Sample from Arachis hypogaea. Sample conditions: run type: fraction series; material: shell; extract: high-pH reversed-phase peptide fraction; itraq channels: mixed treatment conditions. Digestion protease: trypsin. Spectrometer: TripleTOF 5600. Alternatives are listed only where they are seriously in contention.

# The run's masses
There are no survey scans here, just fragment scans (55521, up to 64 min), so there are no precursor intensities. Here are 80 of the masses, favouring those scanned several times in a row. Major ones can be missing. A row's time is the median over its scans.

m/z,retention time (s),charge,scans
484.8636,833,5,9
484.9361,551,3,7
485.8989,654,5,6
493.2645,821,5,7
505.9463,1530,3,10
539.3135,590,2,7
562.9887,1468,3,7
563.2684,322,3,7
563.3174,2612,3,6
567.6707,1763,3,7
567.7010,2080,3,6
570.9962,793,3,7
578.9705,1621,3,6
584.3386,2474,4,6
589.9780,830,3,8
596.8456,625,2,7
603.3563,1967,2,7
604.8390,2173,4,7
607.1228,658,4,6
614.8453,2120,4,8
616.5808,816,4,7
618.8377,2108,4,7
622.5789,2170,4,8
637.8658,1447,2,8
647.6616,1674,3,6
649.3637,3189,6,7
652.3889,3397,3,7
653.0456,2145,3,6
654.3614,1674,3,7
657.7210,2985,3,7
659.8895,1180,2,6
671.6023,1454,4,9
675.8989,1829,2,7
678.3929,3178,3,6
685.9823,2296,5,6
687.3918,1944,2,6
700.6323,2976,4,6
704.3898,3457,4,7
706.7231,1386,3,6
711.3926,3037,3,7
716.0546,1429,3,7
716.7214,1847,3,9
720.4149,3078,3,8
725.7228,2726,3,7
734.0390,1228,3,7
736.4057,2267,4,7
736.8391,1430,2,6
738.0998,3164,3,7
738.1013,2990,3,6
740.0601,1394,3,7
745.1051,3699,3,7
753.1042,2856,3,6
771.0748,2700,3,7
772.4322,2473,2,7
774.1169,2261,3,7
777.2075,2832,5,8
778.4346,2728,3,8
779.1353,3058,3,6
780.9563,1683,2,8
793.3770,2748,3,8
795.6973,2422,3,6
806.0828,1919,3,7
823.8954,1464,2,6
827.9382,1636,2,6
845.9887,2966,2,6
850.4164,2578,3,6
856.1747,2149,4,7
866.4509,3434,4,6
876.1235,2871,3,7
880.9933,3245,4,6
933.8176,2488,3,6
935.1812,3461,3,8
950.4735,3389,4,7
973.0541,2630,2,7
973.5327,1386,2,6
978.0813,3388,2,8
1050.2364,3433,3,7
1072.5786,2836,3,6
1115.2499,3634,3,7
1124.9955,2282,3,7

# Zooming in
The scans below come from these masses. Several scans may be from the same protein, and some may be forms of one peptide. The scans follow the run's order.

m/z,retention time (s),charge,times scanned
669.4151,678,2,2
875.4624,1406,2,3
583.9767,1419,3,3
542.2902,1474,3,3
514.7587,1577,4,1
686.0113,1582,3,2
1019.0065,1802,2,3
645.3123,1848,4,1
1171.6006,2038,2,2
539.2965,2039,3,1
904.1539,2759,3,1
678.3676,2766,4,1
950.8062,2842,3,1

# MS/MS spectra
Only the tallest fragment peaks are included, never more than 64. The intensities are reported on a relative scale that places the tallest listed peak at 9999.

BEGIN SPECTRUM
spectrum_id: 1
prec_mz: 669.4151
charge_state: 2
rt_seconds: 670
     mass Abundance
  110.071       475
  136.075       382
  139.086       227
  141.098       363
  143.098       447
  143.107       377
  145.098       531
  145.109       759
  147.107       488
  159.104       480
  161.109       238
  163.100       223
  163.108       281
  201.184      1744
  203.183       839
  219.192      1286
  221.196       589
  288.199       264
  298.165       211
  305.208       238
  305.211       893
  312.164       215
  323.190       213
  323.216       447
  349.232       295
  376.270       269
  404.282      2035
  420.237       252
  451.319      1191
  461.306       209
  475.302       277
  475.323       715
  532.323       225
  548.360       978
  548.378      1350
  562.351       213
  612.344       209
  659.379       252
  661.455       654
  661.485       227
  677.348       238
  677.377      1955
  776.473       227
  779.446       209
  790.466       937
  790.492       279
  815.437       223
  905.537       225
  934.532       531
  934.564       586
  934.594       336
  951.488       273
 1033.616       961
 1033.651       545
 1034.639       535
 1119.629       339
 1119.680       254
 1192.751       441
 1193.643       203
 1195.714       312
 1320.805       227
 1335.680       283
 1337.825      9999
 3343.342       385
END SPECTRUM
Top candidate: (+304.21)-VASDLPK(+304.21), probability 99%
Protein: Tr-type G domain-containing protein (Ahy_B08g091358, A0A444Y212)
Ions assigned:
305.21	cleaved tag
404.28	b1
451.32	y1
475.32	b2
548.38	y2
562.35	b3
659.38	b4-H2O
661.46	y3
677.38	b4
776.47	y4
790.47	b5
934.56	y6
1337.83	precursor

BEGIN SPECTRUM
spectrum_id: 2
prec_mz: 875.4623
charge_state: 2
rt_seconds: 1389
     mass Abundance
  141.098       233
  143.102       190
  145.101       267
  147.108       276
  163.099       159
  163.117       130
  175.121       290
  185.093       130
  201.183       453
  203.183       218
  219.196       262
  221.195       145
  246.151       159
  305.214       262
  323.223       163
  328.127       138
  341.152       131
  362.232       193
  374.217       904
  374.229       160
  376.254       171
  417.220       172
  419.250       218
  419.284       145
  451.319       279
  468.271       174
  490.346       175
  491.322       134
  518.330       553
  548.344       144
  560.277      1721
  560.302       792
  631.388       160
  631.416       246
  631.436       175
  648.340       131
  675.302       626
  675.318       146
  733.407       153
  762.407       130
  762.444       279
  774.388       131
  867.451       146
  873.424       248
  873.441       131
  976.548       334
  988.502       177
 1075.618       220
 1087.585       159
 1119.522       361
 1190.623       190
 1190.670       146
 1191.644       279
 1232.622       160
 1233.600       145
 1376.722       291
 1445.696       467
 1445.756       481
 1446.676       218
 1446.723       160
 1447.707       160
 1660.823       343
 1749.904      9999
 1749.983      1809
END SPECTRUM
Top candidate: (+304.21)-GGVIMDVVN(+0.98)ADQAR, probability 99%
Protein: pyridoxal 5'-phosphate synthase (glutamine hydrolyzing) (Ahy_A10g051260, A0A444WX78)
Ions assigned:
175.12	y1
305.21	cleaved tag
362.23	b1
374.22	y3
419.25	b2
518.33	b3
560.28	y5
631.42	b4
675.30	y6
762.44	b5
774.39	y7
873.44	y8
976.55	b7
1075.62	b8
1119.52	y10
1190.62	b9
1376.72	b11

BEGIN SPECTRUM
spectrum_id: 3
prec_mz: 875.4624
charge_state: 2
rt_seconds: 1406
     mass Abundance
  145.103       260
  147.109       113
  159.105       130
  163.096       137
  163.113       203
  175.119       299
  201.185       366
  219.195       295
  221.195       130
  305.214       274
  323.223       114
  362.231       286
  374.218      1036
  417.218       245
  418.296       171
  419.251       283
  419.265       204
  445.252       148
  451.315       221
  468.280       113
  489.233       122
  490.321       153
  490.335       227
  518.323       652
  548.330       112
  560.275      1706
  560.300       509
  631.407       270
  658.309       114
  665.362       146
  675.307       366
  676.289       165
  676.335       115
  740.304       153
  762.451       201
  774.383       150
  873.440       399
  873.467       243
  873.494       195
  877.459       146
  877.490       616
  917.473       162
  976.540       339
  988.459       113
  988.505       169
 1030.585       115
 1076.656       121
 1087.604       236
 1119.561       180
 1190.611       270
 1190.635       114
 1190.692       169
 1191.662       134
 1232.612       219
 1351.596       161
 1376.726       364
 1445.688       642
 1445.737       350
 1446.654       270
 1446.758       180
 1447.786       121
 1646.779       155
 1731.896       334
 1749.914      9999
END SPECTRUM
The same precursor as scan 2 and at about the same time. Recurring here: scan 2's b9, b11, y1, y3, y5, y6, y7 and y8.
Top candidate: (+304.21)-GGVIMDVVN(+0.98)ADQAR, probability 99%
Protein: pyridoxal 5'-phosphate synthase (glutamine hydrolyzing) (Ahy_A10g051260, A0A444WX78)
Ions assigned:
175.12	y1
305.21	cleaved tag
362.23	b1
374.22	y3
419.25	b2
489.23	y4
490.34	a3
518.32	b3
560.28	y5
631.41	b4
675.31	y6
762.45	b5
774.38	y7
873.44	y8
877.49	b6
976.54	b7
988.46	y9
1190.64	b9
1232.61	y11
1376.73	b11
1749.91	precursor

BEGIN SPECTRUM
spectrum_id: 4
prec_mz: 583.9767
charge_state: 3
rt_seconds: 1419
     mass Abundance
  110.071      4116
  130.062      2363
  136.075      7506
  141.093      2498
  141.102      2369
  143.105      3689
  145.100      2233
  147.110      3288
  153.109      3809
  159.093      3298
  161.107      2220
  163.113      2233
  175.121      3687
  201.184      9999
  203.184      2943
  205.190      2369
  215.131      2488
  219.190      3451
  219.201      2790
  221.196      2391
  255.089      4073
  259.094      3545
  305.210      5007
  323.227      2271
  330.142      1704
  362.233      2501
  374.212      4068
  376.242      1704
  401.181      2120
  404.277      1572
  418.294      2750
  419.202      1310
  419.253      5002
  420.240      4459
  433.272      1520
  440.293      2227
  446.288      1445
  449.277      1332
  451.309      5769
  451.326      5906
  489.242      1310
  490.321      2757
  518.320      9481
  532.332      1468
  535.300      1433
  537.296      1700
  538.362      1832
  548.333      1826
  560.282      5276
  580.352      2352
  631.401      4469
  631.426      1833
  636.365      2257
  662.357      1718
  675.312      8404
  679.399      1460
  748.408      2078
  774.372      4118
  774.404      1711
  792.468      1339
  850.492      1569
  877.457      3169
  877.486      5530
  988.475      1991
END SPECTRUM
Same neutral mass as scan 2, in a different charge state. Recurring here: scan 2's b2, b3, b4, y1, y3, y5, y6 and y7.
Top candidate: (+304.21)-GGVIMDVVN(+0.98)ADQAR, probability 99%
Protein: pyridoxal 5'-phosphate synthase (glutamine hydrolyzing) (Ahy_A10g051260, A0A444WX78)
Ions assigned:
175.12	y1
305.21	cleaved tag
362.23	b1
374.21	y3
419.25	b2
489.24	y4
490.32	a3
518.32	b3
560.28	y5
631.40	b4
675.31	y6
774.37	y7
877.49	b6
988.48	y9

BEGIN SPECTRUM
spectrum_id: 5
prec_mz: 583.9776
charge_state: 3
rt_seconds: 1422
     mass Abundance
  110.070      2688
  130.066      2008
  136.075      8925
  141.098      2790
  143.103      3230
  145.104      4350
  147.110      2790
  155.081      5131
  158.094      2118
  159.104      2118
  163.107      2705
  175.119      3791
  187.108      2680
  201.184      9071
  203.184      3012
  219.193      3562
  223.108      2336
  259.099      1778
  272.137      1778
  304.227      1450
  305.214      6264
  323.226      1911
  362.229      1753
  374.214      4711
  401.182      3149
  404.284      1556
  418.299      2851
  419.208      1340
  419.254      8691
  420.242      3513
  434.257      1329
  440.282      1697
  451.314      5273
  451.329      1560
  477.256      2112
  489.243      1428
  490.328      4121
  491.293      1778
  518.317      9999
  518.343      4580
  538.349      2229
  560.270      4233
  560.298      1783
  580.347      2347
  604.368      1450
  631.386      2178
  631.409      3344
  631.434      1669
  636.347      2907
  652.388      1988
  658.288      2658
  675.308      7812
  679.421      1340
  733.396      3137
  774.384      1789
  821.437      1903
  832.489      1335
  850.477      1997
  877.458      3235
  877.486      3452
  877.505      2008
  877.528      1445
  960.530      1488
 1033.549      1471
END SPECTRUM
Same neutral mass as scan 3, at another charge and at about the same time. Shared peaks include scan 3's b4, b6, y1, y3, y4, y5, y6 and y7.
Top candidate: (+304.21)-GGVIMDVVN(+0.98)ADQAR, probability 99%
Protein: pyridoxal 5'-phosphate synthase (glutamine hydrolyzing) (Ahy_A10g051260, A0A444WX78)
Ions assigned:
158.09	y1-NH3
175.12	y1
305.21	cleaved tag
362.23	b1
374.21	y3
419.25	b2
489.24	y4
490.33	a3
518.32	b3
560.27	y5
631.41	b4
658.29	y6-NH3
675.31	y6
774.38	y7
877.49	b6

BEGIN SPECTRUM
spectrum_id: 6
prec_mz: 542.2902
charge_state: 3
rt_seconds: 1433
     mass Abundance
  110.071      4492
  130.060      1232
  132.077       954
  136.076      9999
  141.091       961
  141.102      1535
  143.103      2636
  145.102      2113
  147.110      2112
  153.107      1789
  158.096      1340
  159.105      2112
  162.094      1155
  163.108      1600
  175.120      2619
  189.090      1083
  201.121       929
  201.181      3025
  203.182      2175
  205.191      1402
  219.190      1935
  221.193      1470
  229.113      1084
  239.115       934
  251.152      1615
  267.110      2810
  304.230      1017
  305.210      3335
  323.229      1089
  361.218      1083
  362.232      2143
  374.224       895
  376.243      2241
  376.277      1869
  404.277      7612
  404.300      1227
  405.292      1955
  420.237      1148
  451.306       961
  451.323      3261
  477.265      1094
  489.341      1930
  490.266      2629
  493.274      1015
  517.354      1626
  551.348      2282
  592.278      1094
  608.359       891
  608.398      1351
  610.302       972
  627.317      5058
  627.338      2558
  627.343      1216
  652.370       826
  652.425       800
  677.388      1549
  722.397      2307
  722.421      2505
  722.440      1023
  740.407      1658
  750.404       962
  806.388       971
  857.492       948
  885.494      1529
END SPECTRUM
Top candidate: (+304.21)-VFGNYLHEVSR, probability 90%
Protein: a variant or close relative of Band 7 domain-containing protein (Ahy_A03g010829, A0A445DNM7)
Ions assigned:
110.07	H immonium
136.08	Y immonium
158.10	y1-NH3
175.12	y1
361.22	y3
404.28	b1
490.27	y4
551.35	b2
608.36	b3
610.30	y5-NH3
627.32	y5
722.40	y6-H2O
722.42	b4
740.41	y6
885.49	b5

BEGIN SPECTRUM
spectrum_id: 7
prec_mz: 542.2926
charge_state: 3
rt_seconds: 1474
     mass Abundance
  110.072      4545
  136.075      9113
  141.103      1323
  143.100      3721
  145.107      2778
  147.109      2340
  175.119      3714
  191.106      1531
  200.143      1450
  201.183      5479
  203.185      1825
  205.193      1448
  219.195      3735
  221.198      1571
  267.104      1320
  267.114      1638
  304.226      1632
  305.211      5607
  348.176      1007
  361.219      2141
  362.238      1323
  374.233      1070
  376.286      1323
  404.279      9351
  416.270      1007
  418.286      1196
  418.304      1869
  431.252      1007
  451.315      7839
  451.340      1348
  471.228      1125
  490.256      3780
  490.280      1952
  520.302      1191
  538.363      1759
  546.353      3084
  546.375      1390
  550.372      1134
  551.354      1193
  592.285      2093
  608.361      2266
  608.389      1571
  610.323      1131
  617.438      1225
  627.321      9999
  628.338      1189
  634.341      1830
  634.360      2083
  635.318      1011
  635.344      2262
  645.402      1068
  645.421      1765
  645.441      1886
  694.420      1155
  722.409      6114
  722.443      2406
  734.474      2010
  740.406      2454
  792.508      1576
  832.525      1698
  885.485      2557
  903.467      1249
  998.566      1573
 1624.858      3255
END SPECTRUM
Same precursor as scan 6. The peaks in common include that scan's b3, b4, b5, y1, y3, y4, y5 and y6.
Top candidate: (+304.21)-VFGNYLHEVSR, probability 90%
Protein: a variant or close relative of Band 7 domain-containing protein (Ahy_A03g010829, A0A445DNM7)
Ions assigned:
110.07	H immonium
136.08	Y immonium
175.12	y1
305.21	cleaved tag
361.22	y3
376.29	a1
404.28	b1
490.26	y4
551.35	b2
608.36	b3
627.32	y5
694.42	a4
722.41	b4
740.41	y6
885.49	b5
903.47	y7
998.57	b6

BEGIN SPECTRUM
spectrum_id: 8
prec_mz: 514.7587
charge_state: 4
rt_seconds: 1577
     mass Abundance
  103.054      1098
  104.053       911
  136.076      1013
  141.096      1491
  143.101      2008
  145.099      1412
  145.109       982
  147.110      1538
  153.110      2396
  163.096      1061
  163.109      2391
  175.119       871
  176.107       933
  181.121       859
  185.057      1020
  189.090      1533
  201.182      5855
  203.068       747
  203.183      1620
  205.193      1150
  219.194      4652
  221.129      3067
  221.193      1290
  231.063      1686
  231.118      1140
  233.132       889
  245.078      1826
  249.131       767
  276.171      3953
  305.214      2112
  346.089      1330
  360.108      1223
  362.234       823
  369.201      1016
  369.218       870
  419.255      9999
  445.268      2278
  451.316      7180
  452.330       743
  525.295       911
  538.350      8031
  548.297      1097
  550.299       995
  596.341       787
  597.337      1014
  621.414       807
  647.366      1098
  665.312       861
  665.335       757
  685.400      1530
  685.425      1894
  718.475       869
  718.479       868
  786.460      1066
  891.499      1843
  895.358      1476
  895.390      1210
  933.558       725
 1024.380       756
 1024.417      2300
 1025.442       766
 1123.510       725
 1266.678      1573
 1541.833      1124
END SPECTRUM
Top candidate: (+304.21)-NMDDDEVFTFSK(+304.21), probability 99%
Protein: pyridoxal 5'-phosphate synthase (glutamine hydrolyzing) (Ahy_A10g051260, A0A444WX78)
Ions assigned:
104.05	M immonium
305.21	cleaved tag
346.09	int. DDD
419.26	b1
451.32	y1
538.35	y2
550.30	b2
665.31	b3
685.43	y3
786.46	y4
895.39	b5
1024.42	b6

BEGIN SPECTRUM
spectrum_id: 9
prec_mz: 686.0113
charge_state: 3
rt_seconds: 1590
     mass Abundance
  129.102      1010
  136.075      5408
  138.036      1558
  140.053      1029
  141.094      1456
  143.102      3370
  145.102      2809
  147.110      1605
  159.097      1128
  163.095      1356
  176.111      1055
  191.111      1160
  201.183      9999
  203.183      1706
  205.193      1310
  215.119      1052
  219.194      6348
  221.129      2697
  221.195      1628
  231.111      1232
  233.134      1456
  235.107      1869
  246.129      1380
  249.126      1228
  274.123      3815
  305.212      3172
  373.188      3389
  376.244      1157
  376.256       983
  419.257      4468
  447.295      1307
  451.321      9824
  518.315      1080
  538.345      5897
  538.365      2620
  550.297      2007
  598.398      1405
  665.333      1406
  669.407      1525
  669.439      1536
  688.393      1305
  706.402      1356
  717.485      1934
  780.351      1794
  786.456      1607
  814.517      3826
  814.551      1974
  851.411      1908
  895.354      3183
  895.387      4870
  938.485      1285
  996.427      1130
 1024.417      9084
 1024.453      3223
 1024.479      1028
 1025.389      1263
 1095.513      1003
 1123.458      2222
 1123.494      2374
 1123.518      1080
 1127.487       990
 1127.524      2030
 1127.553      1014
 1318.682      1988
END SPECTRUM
The same neutral mass as scan 8, in a different charge state and at about the same time. Recurring here: that scan's b1, b2, b5, b6, y1, y2 and y4.
Top candidate: (+304.21)-NMDDDEVFTFSK(+304.21), probability 99%
Protein: pyridoxal 5'-phosphate synthase (glutamine hydrolyzing) (Ahy_A10g051260, A0A444WX78)
Ions assigned:
305.21	cleaved tag
419.26	b1
451.32	y1
538.35	y2
550.30	b2
665.33	b3
780.35	b4
786.46	y4
895.39	b5
996.43	a6
1024.42	b6
1123.49	b7

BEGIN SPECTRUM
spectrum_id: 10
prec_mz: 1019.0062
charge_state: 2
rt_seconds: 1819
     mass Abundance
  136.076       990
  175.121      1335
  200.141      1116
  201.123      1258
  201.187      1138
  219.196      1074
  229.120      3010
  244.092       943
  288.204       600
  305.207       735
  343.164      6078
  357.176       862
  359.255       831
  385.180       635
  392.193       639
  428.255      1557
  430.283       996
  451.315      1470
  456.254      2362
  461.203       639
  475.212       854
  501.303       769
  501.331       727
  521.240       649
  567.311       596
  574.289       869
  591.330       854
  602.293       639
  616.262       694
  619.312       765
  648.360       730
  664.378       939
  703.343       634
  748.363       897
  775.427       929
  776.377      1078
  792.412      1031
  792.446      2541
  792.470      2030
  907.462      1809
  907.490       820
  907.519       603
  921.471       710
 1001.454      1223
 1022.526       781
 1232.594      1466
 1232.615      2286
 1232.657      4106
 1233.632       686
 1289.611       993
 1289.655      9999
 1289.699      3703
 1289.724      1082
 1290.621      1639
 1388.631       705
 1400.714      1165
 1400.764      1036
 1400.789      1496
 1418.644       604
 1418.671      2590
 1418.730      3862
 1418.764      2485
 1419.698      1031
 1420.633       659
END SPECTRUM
Top candidate: VENLYEGPLDDQYAAAIR, probability 99%
Protein: Tr-type G domain-containing protein (Ahy_B08g091358, A0A444Y212)
Ions assigned:
136.08	Y immonium
175.12	y1
201.12	a2
229.12	b2
244.09	int. EN
288.20	y2
343.16	b3
357.18	int. ENL
428.26	a4
430.28	y4
456.25	b4
602.29	b5-NH3
619.31	b5
664.38	y6
748.36	b6
775.43	y7-NH3
792.45	y7
907.46	y8
1232.62	y11
1289.66	y12
1400.71	y13-H2O
1418.67	y13

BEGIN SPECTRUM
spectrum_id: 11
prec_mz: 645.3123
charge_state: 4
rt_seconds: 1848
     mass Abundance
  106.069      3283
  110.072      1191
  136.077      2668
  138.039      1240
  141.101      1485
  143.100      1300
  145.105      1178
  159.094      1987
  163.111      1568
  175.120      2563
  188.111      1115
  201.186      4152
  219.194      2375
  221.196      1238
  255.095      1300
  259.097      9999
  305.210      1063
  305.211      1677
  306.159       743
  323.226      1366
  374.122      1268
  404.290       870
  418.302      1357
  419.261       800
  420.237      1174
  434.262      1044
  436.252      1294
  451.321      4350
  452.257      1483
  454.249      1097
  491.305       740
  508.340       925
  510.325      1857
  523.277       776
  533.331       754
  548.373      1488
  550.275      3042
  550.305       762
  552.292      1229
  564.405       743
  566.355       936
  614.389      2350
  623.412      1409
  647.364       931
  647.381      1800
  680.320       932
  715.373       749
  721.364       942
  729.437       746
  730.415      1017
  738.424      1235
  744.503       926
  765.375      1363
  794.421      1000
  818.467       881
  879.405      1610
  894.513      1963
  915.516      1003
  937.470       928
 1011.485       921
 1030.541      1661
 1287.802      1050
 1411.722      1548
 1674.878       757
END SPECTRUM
Top candidate: no reliable match

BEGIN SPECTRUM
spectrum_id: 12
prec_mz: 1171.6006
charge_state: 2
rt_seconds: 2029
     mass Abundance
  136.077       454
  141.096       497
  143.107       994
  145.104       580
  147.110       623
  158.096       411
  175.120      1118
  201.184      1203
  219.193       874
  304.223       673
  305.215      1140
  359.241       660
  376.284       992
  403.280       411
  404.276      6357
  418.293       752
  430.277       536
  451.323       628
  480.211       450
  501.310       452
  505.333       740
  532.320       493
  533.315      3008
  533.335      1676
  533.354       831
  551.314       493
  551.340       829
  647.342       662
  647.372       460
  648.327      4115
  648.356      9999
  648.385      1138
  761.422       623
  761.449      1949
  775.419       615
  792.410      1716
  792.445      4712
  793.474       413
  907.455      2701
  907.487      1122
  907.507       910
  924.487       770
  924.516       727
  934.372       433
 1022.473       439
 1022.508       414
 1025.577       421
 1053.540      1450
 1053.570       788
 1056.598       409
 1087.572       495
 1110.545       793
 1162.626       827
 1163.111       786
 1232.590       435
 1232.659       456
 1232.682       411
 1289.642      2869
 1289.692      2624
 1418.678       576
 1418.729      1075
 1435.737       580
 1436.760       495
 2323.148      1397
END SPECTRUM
Against scan 10, the neutral mass is about 305.19 Da heavier. The peaks in common include scan 10's y1, y4, y7, y8, y12 and y13. Moved by the same mass: that scan's b3 to 648.36, b5 to 924.49, b6 to 1053.54.
Top candidate: (+304.21)-VEN(+0.98)LYEGPLDDQYAAAIR, probability 99%
Protein: Tr-type G domain-containing protein (Ahy_B08g091358, A0A444Y212)
Ions assigned:
136.08	Y immonium
175.12	y1
359.24	y3
376.28	a1
404.28	b1
430.28	y4
501.31	y5
505.33	a2
533.32	b2
647.34	y6-NH3
648.36	b3
761.42	b4
775.42	y7-NH3
792.45	y7
907.46	y8
907.49	b5-NH3
924.49	b5
1022.47	y9
1053.54	b6
1110.55	b7
1289.64	y12
1418.68	y13
1435.74	b10

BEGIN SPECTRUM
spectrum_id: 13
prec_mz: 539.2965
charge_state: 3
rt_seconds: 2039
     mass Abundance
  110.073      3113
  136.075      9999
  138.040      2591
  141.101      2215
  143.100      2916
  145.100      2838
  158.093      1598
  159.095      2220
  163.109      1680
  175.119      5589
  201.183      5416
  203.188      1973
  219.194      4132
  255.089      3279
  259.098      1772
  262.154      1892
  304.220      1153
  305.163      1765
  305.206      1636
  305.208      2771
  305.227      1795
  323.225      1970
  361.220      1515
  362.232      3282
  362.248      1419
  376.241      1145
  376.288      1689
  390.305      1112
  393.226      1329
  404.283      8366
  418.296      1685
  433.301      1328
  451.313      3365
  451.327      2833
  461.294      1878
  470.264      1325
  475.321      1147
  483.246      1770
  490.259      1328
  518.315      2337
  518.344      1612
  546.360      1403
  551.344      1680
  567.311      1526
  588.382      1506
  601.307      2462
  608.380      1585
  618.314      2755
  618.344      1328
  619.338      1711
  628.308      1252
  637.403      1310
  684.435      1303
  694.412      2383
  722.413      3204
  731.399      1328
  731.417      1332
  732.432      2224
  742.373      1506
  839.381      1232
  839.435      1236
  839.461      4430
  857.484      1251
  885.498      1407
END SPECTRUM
Top candidate: (+304.21)-VFGNYLQEVSR, probability 99%
Protein: Band 7 domain-containing protein (Ahy_A03g010829, A0A445DNM7)
Ions assigned:
136.08	Y immonium
158.09	y1-NH3
175.12	y1
262.15	y2
361.22	y3
376.29	a1
404.28	b1
470.26	int. LQEV
490.26	y4
551.34	b2
608.38	b3
618.31	y5
722.41	b4
731.40	y6

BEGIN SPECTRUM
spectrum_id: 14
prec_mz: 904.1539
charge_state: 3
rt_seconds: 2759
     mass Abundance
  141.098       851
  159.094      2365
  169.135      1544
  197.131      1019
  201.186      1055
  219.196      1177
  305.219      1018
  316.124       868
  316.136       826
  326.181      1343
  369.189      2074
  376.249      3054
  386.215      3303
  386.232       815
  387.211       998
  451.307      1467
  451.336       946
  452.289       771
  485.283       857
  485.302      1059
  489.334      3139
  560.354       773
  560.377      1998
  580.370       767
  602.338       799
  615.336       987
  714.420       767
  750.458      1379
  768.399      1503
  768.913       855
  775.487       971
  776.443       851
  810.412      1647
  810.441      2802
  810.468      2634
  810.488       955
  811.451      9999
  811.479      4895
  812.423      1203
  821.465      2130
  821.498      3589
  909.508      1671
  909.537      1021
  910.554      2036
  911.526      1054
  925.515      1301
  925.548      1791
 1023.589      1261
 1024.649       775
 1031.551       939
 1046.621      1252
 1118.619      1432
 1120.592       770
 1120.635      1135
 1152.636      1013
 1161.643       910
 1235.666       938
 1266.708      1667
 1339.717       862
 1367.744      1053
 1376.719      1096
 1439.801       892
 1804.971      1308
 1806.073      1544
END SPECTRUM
Top candidate: (+304.21)-FNIAAPGADQSVYFPFTEK(+304.21), probability 90%
Protein: Sucrose synthase (Ahy_B05g075716, A0A444Z1T8)
Ions assigned:
305.22	cleaved tag
452.29	b1
580.37	y2
750.46	b4
810.47	y4-H2O
811.45	y4-NH3
821.50	b5
925.55	y5
1046.62	b8
1161.64	b9
1235.67	y7
1376.72	b11

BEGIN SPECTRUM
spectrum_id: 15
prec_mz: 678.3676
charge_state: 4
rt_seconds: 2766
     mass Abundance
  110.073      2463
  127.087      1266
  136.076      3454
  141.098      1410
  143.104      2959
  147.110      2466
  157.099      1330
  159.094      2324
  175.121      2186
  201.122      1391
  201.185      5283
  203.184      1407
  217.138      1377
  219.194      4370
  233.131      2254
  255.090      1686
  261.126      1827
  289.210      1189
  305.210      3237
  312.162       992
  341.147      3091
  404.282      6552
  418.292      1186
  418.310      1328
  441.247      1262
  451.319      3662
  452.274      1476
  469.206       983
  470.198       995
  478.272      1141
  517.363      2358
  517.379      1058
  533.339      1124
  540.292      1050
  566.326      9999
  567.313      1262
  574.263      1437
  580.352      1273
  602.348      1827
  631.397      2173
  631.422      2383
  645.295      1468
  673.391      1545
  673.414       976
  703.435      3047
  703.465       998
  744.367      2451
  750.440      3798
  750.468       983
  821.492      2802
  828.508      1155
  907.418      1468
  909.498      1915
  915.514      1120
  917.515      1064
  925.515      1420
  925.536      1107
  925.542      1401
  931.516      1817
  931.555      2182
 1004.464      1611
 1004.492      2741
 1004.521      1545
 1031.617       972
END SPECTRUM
Same neutral mass as scan 14, at another charge and at about the same time. Recurring here: that scan's b4, b5 and y5.
Top candidate: (+304.21)-FNIAAPGADQSVYFPFTEK(+304.21), probability 90%
Protein: Sucrose synthase (Ahy_B05g075716, A0A444Z1T8)
Ions assigned:
136.08	Y immonium
305.21	cleaved tag
341.15	int. PGAD
451.32	y1
452.27	b1
469.21	int. PGADQ
566.33	b2
580.35	y2
750.44	b4
821.49	b5
925.54	y5

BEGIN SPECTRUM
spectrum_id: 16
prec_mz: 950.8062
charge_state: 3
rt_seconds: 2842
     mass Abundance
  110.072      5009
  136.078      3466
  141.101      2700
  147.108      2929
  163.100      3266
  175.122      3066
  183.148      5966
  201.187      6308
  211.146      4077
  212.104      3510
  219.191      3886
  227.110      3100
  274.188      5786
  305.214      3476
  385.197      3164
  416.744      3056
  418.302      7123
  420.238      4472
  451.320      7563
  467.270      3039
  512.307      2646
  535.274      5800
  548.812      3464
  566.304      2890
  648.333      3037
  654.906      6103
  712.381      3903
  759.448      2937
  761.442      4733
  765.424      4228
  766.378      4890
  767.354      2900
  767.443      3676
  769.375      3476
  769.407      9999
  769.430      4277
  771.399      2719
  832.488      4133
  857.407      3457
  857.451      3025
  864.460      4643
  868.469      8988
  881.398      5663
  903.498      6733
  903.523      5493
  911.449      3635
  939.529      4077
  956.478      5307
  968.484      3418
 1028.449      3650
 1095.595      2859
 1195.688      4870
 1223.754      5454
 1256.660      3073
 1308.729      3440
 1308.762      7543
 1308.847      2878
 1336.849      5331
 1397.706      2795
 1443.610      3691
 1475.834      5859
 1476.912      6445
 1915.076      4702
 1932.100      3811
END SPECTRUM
Top candidate: (+304.21)-IWC(+57.02)FGPETTGPNMVVDMC(+57.02)K(+304.21), probability 90%
Protein: Tr-type G domain-containing protein (Ahy_B08g091358, A0A444Y212)
Ions assigned:
305.21	cleaved tag
418.30	b1
451.32	y1
769.38	y11-H2O++
857.41	y4
956.48	y5
968.48	b5
1397.71	y9

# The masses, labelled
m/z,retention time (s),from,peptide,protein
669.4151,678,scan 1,(+304.21)-VASDLPK(+304.21),Tr-type G domain-containing protein (A0A444Y212)
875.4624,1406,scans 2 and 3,(+304.21)-GGVIMDVVN(+0.98)ADQAR,pyridoxal 5'-phosphate synthase (glutamine hydrolyzing) (A0A444WX78)
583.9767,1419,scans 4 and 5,(+304.21)-GGVIMDVVN(+0.98)ADQAR,pyridoxal 5'-phosphate synthase (glutamine hydrolyzing) (A0A444WX78)
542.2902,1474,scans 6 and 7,(+304.21)-VFGNYLHEVSR,a variant or close relative of Band 7 domain-containing protein (A0A445DNM7)
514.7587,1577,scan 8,(+304.21)-NMDDDEVFTFSK(+304.21),pyridoxal 5'-phosphate synthase (glutamine hydrolyzing) (A0A444WX78)
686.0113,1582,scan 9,(+304.21)-NMDDDEVFTFSK(+304.21),pyridoxal 5'-phosphate synthase (glutamine hydrolyzing) (A0A444WX78)
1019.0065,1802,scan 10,VENLYEGPLDDQYAAAIR,Tr-type G domain-containing protein (A0A444Y212)
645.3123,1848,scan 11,no label,-
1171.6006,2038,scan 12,(+304.21)-VEN(+0.98)LYEGPLDDQYAAAIR,Tr-type G domain-containing protein (A0A444Y212)
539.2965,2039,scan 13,(+304.21)-VFGNYLQEVSR,Band 7 domain-containing protein (A0A445DNM7)
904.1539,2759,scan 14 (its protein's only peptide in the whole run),(+304.21)-FNIAAPGADQSVYFPFTEK(+304.21),Sucrose synthase (A0A444Z1T8) (rests on one peptide)
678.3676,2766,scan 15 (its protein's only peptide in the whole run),(+304.21)-FNIAAPGADQSVYFPFTEK(+304.21),Sucrose synthase (A0A444Z1T8) (rests on one peptide)
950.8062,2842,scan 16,(+304.21)-IWC(+57.02)FGPETTGPNMVVDMC(+57.02)K(+304.21),Tr-type G domain-containing protein (A0A444Y212)

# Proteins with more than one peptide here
- Scans 1, 10, 12 and 16: 3 peptides of Tr-type G domain-containing protein (Ahy_B08g091358, A0A444Y212). These scans cover residues 480-497, 626-632 and 763-781 of its 972 residues.
- Scans 2, 3, 4, 5, 8 and 9: 2 peptides of pyridoxal 5'-phosphate synthase (glutamine hydrolyzing) (Ahy_A10g051260, A0A444WX78). These scans cover residues 35-48 and 192-203 of its 309 residues.
- Scans 6, 7 and 13: 2 peptides of Band 7 domain-containing protein (Ahy_A03g010829, A0A445DNM7) or of its close relatives.